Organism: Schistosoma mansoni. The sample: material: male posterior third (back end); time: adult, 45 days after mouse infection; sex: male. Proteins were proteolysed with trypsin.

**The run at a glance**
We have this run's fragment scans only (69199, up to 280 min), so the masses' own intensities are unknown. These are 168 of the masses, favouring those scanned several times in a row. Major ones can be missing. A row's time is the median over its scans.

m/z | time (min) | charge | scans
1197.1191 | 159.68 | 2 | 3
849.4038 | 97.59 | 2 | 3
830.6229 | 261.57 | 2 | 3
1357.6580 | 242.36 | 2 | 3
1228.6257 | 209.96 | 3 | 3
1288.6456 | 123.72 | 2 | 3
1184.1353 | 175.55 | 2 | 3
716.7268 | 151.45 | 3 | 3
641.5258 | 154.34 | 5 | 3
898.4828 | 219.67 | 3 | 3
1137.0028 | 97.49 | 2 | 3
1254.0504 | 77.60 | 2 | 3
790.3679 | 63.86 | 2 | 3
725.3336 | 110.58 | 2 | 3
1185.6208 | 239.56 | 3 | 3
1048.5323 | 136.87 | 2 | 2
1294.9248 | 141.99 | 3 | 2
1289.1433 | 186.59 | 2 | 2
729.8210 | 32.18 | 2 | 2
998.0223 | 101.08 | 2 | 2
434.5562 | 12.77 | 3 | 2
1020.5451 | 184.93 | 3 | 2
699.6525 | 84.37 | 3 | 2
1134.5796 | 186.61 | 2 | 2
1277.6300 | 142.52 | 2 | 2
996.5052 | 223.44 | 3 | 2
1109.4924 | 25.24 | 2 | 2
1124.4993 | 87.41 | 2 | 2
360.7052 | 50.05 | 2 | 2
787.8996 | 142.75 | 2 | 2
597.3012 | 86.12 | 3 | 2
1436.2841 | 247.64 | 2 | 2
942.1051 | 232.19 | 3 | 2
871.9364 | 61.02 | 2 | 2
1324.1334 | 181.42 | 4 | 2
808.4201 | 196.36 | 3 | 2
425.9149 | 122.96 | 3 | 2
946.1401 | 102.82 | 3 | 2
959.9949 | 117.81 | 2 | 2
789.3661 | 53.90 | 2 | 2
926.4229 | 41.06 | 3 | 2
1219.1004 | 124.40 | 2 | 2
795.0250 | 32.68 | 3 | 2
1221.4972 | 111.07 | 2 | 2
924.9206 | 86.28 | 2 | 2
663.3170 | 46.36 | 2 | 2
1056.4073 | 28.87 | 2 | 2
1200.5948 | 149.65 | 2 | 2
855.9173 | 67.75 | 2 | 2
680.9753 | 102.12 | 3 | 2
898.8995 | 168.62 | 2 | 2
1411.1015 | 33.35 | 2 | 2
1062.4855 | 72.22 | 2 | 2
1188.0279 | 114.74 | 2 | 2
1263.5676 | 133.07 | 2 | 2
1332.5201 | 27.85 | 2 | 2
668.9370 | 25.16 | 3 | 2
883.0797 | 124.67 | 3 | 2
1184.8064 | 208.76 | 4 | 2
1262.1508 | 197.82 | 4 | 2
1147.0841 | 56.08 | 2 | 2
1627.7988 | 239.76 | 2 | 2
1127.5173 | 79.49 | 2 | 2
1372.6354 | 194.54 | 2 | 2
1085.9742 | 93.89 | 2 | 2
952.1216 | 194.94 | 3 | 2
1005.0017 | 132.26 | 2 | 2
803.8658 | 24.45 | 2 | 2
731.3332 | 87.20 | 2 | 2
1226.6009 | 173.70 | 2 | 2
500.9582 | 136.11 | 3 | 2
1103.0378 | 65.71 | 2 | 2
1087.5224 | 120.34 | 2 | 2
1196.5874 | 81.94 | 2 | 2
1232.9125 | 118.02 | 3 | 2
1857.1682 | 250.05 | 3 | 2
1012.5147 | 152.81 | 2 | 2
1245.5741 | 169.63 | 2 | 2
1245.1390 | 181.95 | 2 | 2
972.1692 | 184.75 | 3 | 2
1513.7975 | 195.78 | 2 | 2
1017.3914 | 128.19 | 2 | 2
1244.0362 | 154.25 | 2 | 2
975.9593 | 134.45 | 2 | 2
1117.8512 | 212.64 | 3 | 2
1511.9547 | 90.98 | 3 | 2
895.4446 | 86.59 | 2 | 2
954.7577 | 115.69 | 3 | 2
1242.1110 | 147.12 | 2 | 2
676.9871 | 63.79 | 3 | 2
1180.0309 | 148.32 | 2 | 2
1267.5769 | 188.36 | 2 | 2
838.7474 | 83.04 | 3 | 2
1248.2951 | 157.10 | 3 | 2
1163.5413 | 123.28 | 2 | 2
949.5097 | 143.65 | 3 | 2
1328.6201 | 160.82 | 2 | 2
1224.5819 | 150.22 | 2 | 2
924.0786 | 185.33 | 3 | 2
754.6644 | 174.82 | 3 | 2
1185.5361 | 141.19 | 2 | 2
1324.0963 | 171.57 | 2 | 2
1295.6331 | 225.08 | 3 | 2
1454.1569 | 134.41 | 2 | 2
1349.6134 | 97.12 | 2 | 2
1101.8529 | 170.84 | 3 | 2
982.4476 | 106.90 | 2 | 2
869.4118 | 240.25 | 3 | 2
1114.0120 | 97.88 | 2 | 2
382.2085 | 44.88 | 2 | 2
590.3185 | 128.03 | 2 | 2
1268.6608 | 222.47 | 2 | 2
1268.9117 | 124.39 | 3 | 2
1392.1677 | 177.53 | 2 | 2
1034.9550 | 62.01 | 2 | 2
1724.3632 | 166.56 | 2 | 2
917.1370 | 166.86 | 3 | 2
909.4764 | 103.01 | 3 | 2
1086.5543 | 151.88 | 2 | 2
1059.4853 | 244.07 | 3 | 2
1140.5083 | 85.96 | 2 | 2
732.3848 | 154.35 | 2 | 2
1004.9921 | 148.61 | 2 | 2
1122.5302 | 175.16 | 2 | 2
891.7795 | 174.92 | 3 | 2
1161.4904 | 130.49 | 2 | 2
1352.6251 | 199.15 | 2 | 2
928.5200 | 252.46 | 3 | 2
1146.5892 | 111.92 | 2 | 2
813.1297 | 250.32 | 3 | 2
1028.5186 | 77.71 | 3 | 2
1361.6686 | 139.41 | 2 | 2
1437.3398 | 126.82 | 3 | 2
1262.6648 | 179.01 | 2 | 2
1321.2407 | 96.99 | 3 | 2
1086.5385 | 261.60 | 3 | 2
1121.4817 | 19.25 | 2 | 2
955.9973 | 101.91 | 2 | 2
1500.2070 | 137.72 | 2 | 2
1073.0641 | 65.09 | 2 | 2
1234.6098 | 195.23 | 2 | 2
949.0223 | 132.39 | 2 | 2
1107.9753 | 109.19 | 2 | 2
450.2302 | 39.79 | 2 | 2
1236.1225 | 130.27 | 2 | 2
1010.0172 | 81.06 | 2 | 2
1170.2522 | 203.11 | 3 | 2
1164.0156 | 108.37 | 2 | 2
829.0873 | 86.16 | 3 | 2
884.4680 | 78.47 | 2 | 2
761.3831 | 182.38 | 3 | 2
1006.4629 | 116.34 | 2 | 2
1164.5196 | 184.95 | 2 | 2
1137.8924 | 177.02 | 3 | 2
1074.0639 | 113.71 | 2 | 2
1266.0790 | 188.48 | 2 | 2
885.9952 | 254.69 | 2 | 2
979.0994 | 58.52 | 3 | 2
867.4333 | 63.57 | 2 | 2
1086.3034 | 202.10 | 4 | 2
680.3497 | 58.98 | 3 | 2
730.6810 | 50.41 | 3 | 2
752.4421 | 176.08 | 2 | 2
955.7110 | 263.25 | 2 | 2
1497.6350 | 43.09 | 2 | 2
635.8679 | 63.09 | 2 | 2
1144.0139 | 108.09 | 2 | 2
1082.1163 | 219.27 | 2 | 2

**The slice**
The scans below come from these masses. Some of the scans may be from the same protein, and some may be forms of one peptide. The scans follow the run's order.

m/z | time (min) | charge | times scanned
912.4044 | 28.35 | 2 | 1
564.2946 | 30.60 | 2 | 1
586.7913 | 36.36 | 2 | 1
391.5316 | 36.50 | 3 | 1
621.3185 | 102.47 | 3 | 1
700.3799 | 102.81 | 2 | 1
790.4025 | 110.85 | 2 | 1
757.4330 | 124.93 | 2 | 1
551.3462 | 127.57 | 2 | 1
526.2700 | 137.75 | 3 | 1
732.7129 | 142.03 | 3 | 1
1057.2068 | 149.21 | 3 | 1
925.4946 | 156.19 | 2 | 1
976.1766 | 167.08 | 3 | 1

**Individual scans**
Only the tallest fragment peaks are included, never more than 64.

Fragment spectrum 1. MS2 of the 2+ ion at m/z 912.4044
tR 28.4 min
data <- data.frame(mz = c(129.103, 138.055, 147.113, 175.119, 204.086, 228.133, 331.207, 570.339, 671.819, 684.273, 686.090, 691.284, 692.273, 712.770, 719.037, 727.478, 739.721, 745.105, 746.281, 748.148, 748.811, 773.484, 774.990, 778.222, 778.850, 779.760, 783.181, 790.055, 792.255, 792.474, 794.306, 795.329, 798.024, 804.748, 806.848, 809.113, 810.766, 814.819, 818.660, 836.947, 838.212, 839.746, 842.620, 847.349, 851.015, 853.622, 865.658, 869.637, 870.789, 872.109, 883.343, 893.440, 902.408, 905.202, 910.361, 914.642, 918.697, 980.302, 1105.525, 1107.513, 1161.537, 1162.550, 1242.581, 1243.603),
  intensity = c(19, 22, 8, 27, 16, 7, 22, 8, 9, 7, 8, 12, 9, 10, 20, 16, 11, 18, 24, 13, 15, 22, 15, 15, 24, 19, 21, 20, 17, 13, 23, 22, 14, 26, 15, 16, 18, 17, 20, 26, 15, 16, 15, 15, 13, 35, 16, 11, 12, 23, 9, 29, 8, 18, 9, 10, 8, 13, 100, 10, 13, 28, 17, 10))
Shortlist:
1. M(+15.99)AAEYHPDKFQGEER	90%
Protein: Putative DNAj (Hsp40) homolog, subfamily C, member (G4V985)
Ion assignments: 175.119 [y1+] | 893.440 [y7+] | 1105.525 [y9+] | 1242.581 [y10+]

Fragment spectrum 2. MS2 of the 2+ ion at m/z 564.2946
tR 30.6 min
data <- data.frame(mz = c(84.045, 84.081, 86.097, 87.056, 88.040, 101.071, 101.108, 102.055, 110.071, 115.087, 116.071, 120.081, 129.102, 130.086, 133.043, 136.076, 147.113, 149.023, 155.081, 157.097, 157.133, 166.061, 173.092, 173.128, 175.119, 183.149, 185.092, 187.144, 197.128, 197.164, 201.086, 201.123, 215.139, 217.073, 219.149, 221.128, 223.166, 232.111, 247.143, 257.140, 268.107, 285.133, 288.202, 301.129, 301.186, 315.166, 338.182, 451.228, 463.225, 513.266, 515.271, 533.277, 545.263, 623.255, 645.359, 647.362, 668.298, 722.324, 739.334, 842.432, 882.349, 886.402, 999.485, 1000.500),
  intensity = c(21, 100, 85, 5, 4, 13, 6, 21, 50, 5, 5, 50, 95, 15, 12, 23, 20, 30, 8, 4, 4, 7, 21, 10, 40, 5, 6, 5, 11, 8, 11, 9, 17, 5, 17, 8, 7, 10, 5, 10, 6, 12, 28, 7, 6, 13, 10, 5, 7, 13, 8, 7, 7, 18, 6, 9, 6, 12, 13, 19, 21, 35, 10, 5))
Shortlist:
1. KLFANSEYR	99%
Protein: Putative DNAj (Hsp40) homolog, subfamily C, member (G4V985)
Ion assignments: 175.119 [y1+] | 338.182 [y2+] | 668.298 [y5+] | 739.334 [y6+] | 886.402 [y7+] | 999.485 [y8+] | 101.108 [a1+] | 84.045 [Imm-E-H2O] | 84.081 [Imm-K-NH3] | 86.097 [Imm-L/I] | 87.056 [Imm-N] | 102.055 [Imm-E] | 120.081 [Imm-F] | 136.076 [Imm-Y]
Probably mixed in: FVC(+57.02)VC(+57.02)GSSGR (2+, m/z 564.75): 247.143 [b2+] | 463.225 [y5+] | 623.255 [y6+] | 722.324 [y7+] | 882.349 [y8+]

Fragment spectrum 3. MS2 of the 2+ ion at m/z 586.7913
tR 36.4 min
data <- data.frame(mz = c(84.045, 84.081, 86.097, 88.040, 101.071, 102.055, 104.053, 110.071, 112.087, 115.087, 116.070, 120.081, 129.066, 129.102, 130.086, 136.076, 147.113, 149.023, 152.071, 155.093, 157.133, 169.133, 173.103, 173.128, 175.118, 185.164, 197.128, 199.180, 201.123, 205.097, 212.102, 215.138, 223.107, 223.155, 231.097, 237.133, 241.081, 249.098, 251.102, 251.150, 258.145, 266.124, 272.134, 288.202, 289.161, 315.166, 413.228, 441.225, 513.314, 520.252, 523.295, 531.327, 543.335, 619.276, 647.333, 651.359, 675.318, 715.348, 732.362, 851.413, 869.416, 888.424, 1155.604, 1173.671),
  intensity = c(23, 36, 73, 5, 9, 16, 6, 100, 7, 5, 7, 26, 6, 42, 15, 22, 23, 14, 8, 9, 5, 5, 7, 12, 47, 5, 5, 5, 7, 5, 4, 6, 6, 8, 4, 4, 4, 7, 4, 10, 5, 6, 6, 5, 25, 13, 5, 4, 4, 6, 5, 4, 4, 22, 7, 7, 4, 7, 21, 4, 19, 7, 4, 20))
Shortlist:
1. FGVHLTNDNR	99%
Protein: Putative DNAj (Hsp40) homolog, subfamily C, member (G4V985)
Ion assignments: 175.118 [y1+] | 289.161 [y2+] | 619.276 [y5+] | 732.362 [y6+] | 869.416 [y7+] | 205.097 [b2+] | 441.225 [b4+] | 272.134 [y2-NH3+] | 851.413 [y7-H2O+] | 413.228 [a4+] | 197.128 [int LT-H2O] | 215.138 [int LT] | 223.155 [int HL-CO] | 237.133 [int VH] | 251.150 [int HL] | 86.097 [Imm-L/I] | 88.040 [Imm-D] | 110.071 [Imm-H] | 112.087 [Imm-R-NH3] | 120.081 [Imm-F]

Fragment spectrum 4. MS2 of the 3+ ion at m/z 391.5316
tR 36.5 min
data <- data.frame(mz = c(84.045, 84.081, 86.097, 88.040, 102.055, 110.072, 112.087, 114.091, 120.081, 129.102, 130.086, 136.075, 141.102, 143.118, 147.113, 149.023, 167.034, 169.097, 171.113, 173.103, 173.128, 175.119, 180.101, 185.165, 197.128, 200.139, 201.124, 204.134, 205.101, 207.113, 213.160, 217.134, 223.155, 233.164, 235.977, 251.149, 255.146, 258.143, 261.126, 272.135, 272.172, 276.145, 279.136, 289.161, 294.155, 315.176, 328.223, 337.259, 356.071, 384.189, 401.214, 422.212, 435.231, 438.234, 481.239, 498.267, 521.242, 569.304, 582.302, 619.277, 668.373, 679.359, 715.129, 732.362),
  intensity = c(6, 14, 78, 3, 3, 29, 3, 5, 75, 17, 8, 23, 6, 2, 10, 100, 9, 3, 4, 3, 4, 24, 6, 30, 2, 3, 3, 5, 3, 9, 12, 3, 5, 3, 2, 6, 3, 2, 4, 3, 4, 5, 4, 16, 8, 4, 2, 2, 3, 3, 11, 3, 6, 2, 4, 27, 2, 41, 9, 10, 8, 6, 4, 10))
Same neutral mass as scan 3, in a different charge state and at about the same time. Recurring here: that scan's y1+, y2+, y5+ and y6+.
Shortlist:
1. FGVHLTNDNR	99%
Protein: Putative DNAj (Hsp40) homolog, subfamily C, member (G4V985)
Ion assignments: 175.119 [y1+] | 289.161 [y2+] | 619.277 [y5+] | 732.362 [y6+] | 272.135 [y2-NH3+] | 294.155 [int GVH] | 86.097 [Imm-L/I] | 88.040 [Imm-D] | 110.072 [Imm-H] | 112.087 [Imm-R-NH3] | 120.081 [Imm-F]
Probably mixed in: IVAPPER (2+, m/z 391.23): 213.160 [b2+] | 401.214 [y3+] | 498.267 [y4+] | 569.304 [y5+] | 668.373 [y6+]

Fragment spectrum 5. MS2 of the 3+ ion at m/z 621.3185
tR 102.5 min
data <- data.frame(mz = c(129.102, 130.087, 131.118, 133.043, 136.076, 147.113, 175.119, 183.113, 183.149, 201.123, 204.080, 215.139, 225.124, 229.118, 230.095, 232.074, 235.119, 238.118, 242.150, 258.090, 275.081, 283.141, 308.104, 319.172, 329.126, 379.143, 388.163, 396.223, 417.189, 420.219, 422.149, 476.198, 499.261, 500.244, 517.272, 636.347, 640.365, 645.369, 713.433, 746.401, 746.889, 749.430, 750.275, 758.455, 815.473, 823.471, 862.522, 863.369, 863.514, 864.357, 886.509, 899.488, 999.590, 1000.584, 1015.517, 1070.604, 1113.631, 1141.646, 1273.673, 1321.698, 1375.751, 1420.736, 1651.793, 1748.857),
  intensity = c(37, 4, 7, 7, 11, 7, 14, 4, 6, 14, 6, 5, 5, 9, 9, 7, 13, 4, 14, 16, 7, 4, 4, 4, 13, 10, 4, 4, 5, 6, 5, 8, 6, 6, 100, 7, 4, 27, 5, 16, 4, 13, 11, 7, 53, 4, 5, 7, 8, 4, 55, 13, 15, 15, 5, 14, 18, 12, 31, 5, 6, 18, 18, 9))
Shortlist:
1. IPC(+57.02)AFC(+57.02)NLAGLKPTSGR	99%
Protein: Amidase (O02034)
Ion assignments: 175.119 [y1+] | 319.172 [y3+] | 420.219 [y4+] | 517.272 [y5+] | 645.369 [y6+] | 758.455 [y7+] | 815.473 [y8+] | 886.509 [y9+] | 999.590 [y10+] | 1113.631 [y11+] | 1273.673 [y12+] | 1420.736 [y13+] | 1651.793 [y15+] | 1748.857 [y16+] | 499.261 [y5-H2O+] | 500.244 [y5-NH3+] | 183.149 [a2+] | 204.080 [int C(+57.02)A-CO] | 230.095 [int PC(+57.02)-CO] | 232.074 [int C(+57.02)A] | 258.090 [int PC(+57.02)] | 275.081 [int C(+57.02)N] | 308.104 [int FC(+57.02)] | 329.126 [int PC(+57.02)A] | 379.143 [int C(+57.02)AF] | 388.163 [int C(+57.02)NL] | 422.149 [int FC(+57.02)N] | 476.198 [int PC(+57.02)AF] | 133.043 [Imm-C(cam)]
Probably mixed in: LQLEPHAAHLLYIANR (3+, m/z 620.35): 242.150 [b2+] | 636.347 [y5+] | 749.430 [y6+] | 1070.604 [y9+] | 1141.646 [y10+] | 1375.751 [y12+]

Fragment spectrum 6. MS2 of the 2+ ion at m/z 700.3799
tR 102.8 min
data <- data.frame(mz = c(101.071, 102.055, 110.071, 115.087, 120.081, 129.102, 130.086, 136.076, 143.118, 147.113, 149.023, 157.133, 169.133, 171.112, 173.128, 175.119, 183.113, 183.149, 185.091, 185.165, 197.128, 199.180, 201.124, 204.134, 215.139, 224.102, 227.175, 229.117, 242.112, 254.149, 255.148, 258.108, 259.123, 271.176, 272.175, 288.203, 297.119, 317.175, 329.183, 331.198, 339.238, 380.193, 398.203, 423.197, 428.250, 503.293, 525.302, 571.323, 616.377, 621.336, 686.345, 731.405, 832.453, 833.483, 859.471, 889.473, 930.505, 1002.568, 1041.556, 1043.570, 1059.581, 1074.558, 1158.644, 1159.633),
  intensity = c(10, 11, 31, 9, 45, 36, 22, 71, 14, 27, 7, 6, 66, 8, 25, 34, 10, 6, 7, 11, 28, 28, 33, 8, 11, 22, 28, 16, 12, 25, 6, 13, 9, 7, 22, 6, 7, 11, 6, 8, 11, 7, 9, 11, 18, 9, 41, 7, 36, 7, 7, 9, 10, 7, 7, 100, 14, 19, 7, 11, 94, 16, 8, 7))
Shortlist:
1. GSPVGIGTDIAGSIR	70%
2. GSPVGIGTDLAGSIR	30%
I/L variants: identical fragment masses.
Protein: Amidase (O02034)
Ion assignments (best match): 175.119 [y1+] | 288.203 [y2+] | 503.293 [y5+] | 616.377 [y6+] | 731.405 [y7+] | 832.453 [y8+] | 889.473 [y9+] | 1059.581 [y11+] | 1158.644 [y12+] | 242.112 [b3+] | 398.203 [b5+] | 271.176 [y2-NH3+] | 224.102 [b3-H2O+] | 380.193 [b5-H2O+] | 254.149 [int PVG] | 329.183 [int GIGT] | 525.302 [int PVGIGT]

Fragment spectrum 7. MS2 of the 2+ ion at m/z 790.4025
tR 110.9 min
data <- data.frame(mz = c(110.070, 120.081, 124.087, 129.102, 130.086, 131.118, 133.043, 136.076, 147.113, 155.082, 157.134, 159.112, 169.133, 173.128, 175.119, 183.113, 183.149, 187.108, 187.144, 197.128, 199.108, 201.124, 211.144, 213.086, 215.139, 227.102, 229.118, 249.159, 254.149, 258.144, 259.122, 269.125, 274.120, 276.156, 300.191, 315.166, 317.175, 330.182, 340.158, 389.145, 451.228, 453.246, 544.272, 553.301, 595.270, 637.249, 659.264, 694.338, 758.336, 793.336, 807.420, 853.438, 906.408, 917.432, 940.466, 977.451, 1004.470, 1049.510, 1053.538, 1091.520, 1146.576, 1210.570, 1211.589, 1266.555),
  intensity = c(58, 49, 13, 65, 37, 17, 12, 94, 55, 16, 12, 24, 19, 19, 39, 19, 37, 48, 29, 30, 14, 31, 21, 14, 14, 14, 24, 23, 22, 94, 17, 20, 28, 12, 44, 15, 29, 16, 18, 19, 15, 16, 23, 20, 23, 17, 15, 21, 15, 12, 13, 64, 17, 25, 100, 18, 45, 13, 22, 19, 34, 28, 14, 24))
Shortlist:
1. SVLYISPC(+57.02)LGPM(+15.99)AR	90%
Protein: Amidase (O02034)
Ion assignments: 175.119 [y1+] | 917.432 [y8+] | 1004.470 [y9+] | 187.108 [b2+] | 300.191 [b3+] | 853.438 [y8-CH4SO+] | 940.466 [y9-CH4SO+] | 159.112 [a2+] | 133.043 [Imm-C(cam)] | 136.076 [Imm-Y]

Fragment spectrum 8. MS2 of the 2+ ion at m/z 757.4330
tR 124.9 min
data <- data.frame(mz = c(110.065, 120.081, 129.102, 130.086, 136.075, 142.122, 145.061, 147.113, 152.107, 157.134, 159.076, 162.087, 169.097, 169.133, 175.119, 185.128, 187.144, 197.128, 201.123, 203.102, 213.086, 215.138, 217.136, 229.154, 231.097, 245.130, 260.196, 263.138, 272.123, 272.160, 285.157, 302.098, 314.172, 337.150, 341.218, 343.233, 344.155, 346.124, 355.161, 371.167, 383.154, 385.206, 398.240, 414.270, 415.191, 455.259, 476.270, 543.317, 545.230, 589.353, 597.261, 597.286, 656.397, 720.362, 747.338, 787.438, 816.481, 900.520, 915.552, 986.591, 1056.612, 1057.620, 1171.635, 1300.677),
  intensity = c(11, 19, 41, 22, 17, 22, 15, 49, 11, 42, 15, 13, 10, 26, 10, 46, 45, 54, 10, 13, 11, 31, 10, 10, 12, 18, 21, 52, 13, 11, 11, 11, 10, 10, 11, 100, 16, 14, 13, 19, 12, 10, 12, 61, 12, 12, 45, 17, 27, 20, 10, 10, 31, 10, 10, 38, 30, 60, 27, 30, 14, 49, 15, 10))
Shortlist:
1. LASGQAAVNLISEIK	99%
Protein: Amidase (O02034)
Ion assignments: 147.113 [y1+] | 260.196 [y2+] | 476.270 [y4+] | 589.353 [y5+] | 816.481 [y7+] | 915.552 [y8+] | 986.591 [y9+] | 1057.620 [y10+] | 185.128 [b2+] | 272.160 [b3+] | 129.102 [y1-H2O+] | 130.086 [y1-NH3+] | 157.134 [a2+] | 285.157 [int AVN] | 341.218 [int NLI] | 344.155 [int ASGQ] | 398.240 [int AVNL]

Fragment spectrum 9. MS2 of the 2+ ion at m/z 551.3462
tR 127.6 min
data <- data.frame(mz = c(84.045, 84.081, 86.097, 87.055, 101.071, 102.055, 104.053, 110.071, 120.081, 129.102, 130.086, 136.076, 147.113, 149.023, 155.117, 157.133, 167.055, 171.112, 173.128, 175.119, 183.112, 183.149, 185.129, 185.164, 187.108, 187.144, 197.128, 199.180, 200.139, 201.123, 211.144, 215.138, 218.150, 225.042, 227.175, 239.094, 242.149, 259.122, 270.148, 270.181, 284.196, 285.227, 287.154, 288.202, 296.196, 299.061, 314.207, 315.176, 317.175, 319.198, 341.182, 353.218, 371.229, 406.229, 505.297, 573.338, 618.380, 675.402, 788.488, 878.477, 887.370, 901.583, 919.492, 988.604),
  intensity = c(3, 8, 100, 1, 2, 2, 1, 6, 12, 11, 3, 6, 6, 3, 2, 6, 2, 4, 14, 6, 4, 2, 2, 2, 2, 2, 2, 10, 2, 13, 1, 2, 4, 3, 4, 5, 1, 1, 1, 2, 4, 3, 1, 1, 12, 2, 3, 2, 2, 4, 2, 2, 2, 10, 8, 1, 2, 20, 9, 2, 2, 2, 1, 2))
Shortlist:
1. LSLLGIVSTAK	99%
Protein: a variant or close relative of Amidase (O02034)
Ion assignments: 147.113 [y1+] | 218.150 [y2+] | 319.198 [y3+] | 406.229 [y4+] | 505.297 [y5+] | 618.380 [y6+] | 675.402 [y7+] | 788.488 [y8+] | 988.604 [y10+] | 201.123 [b2+] | 314.207 [b3+] | 129.102 [y1-H2O+] | 130.086 [y1-NH3+] | 200.139 [y2-H2O+] | 183.112 [b2-H2O+] | 296.196 [b3-H2O+] | 173.128 [a2+] | 171.112 [int LG] | 187.108 [int VS] | 199.180 [int LL-CO] | 227.175 [int LL] | 270.181 [int GIV] | 284.196 [int LLG] | 371.229 [int SLLG] | 84.081 [Imm-K-NH3] | 86.097 [Imm-L/I]

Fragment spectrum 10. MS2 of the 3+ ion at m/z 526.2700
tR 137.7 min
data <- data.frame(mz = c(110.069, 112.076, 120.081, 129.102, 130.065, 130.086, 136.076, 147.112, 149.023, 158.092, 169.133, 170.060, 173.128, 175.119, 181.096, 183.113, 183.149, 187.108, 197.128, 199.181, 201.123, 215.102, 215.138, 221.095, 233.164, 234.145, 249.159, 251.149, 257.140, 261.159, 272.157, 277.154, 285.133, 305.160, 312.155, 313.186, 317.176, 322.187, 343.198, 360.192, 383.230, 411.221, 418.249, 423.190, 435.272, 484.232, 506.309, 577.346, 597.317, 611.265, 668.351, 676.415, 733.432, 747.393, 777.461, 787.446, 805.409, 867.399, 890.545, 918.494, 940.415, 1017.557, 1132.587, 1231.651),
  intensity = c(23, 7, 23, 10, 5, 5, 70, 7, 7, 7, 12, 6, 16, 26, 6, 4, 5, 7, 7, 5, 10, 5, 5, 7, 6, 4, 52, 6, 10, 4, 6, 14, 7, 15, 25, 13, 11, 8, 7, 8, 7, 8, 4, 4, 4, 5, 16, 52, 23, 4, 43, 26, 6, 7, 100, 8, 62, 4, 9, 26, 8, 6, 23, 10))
Shortlist:
1. M(+15.99)TPVDVLHAFQFR	99%
Protein: Amidase (O02034)
Ion assignments: 175.119 [y1+] | 322.187 [y2+] | 597.317 [y4+] | 668.351 [y5+] | 805.409 [y6+] | 918.494 [y7+] | 1017.557 [y8+] | 1132.587 [y9+] | 1231.651 [y10+] | 411.221 [y10+++] | 158.092 [y1-NH3+] | 305.160 [y2-NH3+] | 221.095 [a2+] | 312.155 [int PVD] | 484.232 [int HAFQ] | 110.069 [Imm-H] | 120.081 [Imm-F]

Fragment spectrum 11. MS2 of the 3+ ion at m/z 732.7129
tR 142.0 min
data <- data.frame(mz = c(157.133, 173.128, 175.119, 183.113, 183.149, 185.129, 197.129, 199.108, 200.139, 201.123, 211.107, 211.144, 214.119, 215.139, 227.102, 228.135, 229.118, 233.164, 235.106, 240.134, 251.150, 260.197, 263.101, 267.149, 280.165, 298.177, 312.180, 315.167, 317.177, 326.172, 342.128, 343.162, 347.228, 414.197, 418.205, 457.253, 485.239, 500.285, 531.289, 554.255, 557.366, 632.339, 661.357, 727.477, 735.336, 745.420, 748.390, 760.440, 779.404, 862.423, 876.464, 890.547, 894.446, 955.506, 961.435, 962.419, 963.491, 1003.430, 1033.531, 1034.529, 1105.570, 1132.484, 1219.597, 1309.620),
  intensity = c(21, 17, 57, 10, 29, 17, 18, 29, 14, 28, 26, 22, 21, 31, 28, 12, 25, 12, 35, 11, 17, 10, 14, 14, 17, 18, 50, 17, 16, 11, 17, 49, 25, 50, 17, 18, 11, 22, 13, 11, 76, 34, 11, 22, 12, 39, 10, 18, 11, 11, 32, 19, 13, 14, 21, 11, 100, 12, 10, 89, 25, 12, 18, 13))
Shortlist:
1. FPM(+15.99)NIDKDSELYGIPISIK	90%
Protein: Amidase (O02034)
Ion assignments: 260.197 [y2+] | 347.228 [y3+] | 557.366 [y5+] | 727.477 [y7+] | 890.547 [y8+] | 862.423 [b7+] | 735.336 [b12++]

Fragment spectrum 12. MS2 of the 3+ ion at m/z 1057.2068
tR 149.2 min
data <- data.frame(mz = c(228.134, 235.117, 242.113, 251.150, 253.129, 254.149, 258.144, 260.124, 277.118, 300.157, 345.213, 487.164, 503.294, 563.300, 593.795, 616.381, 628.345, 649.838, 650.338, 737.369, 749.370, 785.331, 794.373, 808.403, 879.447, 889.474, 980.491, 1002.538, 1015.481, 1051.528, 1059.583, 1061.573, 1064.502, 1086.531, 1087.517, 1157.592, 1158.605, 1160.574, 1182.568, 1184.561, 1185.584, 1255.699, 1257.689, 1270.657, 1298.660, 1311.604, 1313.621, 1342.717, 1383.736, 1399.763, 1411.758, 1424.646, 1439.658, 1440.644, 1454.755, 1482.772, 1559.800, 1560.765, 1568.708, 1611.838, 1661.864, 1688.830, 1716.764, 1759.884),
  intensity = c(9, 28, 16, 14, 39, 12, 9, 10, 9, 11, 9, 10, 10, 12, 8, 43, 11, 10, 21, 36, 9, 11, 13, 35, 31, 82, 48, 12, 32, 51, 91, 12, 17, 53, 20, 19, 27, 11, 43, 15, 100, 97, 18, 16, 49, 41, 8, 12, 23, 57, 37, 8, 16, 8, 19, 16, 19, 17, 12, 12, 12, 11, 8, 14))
Shortlist:
1. SRLPGGSSSGEAVLLAQC(+57.02)GSPVGIGTDIAGSIR	90%
Protein: Amidase (O02034)
Ion assignments: 503.294 [y5+] | 616.381 [y6+] | 889.474 [y9+] | 1059.583 [y11+] | 1255.699 [y13+] | 628.345 [y13++] | 1342.717 [y14+] | 1399.763 [y15+] | 1559.800 [y16+] | 1015.481 [b11+] | 1086.531 [b12+] | 1185.584 [b13+] | 1298.660 [b14+] | 649.838 [b14++] | 1411.758 [b15+] | 1482.772 [b16+] | 1454.755 [y31-H2O++] | 1160.574 [b25-H2O++] | 1157.592 [a13+] | 1051.528 [prec-NH3+++] | 228.134 [int GIG] | 242.113 [int GSP] | 254.149 [int PVG] | 258.144 [int GSI] | 300.157 [int EAV] | 1158.605 [a13+ M+1]

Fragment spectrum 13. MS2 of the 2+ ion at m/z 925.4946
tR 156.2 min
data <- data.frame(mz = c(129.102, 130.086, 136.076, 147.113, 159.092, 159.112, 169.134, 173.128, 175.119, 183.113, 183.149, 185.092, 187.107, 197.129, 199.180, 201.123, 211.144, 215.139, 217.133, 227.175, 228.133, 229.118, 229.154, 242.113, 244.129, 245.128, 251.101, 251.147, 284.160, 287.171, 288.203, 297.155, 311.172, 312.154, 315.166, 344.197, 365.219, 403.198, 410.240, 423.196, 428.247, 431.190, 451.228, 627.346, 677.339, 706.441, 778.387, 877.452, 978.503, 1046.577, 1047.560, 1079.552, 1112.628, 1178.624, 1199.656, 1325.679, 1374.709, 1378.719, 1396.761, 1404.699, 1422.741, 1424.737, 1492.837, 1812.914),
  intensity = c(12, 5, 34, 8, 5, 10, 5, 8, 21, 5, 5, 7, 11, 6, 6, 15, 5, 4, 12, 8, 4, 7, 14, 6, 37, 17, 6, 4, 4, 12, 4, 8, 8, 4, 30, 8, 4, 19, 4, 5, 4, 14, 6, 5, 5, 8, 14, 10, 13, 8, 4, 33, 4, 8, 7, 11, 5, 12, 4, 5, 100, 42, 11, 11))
Shortlist:
1. SVGAIPFVTTVTTQLC(+57.02)R	99%
Protein: Amidase (O02034)
Ion assignments: 175.119 [y1+] | 677.339 [y5+] | 778.387 [y6+] | 877.452 [y7+] | 978.503 [y8+] | 1079.552 [y9+] | 1178.624 [y10+] | 1325.679 [y11+] | 1422.741 [y12+] | 187.107 [b2+] | 244.129 [b3+] | 315.166 [b4+] | 428.247 [b5+] | 297.155 [b4-H2O+] | 410.240 [b5-H2O+] | 159.112 [a2+] | 287.171 [a4+] | 173.128 [int VT-CO] | 183.113 [int VT-H2O] | 183.149 [int IP-CO] | 201.123 [int VT] | 211.144 [int IP] | 217.133 [int PF-CO] | 228.133 [int VGA] | 245.128 [int PF] | 344.197 [int PFV]

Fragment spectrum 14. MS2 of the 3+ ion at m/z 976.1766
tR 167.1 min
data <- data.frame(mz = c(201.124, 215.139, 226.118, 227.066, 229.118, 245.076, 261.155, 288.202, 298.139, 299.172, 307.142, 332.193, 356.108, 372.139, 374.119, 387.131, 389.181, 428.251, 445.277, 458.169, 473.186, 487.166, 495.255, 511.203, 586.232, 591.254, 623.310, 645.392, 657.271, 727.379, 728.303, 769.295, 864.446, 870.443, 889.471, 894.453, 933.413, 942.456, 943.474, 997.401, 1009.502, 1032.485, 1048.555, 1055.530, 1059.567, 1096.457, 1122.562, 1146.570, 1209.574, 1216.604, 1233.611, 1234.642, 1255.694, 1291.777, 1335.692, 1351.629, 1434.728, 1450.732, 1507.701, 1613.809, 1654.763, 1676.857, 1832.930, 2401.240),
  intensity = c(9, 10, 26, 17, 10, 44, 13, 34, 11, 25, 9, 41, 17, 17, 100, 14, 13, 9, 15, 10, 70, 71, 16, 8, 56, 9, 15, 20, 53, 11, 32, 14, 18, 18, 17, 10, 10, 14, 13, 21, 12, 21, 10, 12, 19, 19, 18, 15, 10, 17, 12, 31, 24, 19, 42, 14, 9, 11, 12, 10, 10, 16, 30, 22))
Compared with scan 12, this peptide measures about 243.09 Da lighter. Recurring here: that scan's y9+, y11+ and y13+.
Shortlist:
1. LPGGSSSGEAVLLAQC(+57.02)GSPVGIGTDIAGSIR	60%
Protein: Amidase (O02034), if the peptide is right
Ion assignments: 288.202 [y2+] | 889.471 [y9+] | 1059.567 [y11+] | 1255.694 [y13+] | 942.456 [b11+] | 1055.530 [b12+] | 1654.763 [b18-NH3+]

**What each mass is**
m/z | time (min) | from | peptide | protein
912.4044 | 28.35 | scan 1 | M(+15.99)AAEYHPDKFQGEER | Putative DNAj (Hsp40) homolog, subfamily C, member (G4V985)
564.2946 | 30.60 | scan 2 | KLFANSEYR | Putative DNAj (Hsp40) homolog, subfamily C, member (G4V985)
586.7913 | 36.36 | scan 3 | FGVHLTNDNR | Putative DNAj (Hsp40) homolog, subfamily C, member (G4V985)
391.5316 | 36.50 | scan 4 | FGVHLTNDNR | Putative DNAj (Hsp40) homolog, subfamily C, member (G4V985)
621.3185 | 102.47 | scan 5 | IPC(+57.02)AFC(+57.02)NLAGLKPTSGR | Amidase (O02034)
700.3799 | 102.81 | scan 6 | GSPVGIGTDIAGSIR (I or L uncertain) | Amidase (O02034)
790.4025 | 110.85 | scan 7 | SVLYISPC(+57.02)LGPM(+15.99)AR | Amidase (O02034)
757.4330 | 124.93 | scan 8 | LASGQAAVNLISEIK | Amidase (O02034)
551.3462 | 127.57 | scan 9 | LSLLGIVSTAK | a variant or close relative of Amidase (O02034)
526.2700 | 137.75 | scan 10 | M(+15.99)TPVDVLHAFQFR | Amidase (O02034)
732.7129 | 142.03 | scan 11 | FPM(+15.99)NIDKDSELYGIPISIK | Amidase (O02034)
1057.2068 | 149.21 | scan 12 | SRLPGGSSSGEAVLLAQC(+57.02)GSPVGIGTDIAGSIR | Amidase (O02034)
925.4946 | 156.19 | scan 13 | SVGAIPFVTTVTTQLC(+57.02)R | Amidase (O02034)
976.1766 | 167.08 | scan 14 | LPGGSSSGEAVLLAQC(+57.02)GSPVGIGTDIAGSIR (uncertain) | Amidase (O02034), if the peptide is right

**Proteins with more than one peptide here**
- Scans 1, 2, 3 and 4: 3 peptides of Putative DNAj (Hsp40) homolog, subfamily C, member (G4V985). These scans cover residues 150-158, 200-209 and 403-417 of its 486 residues.
- Scans 5, 6, 7, 8, 9, 10, 11, 12 and 13: 9 peptides of Amidase (O02034) or of its close relatives. Scan 14 may belong here too.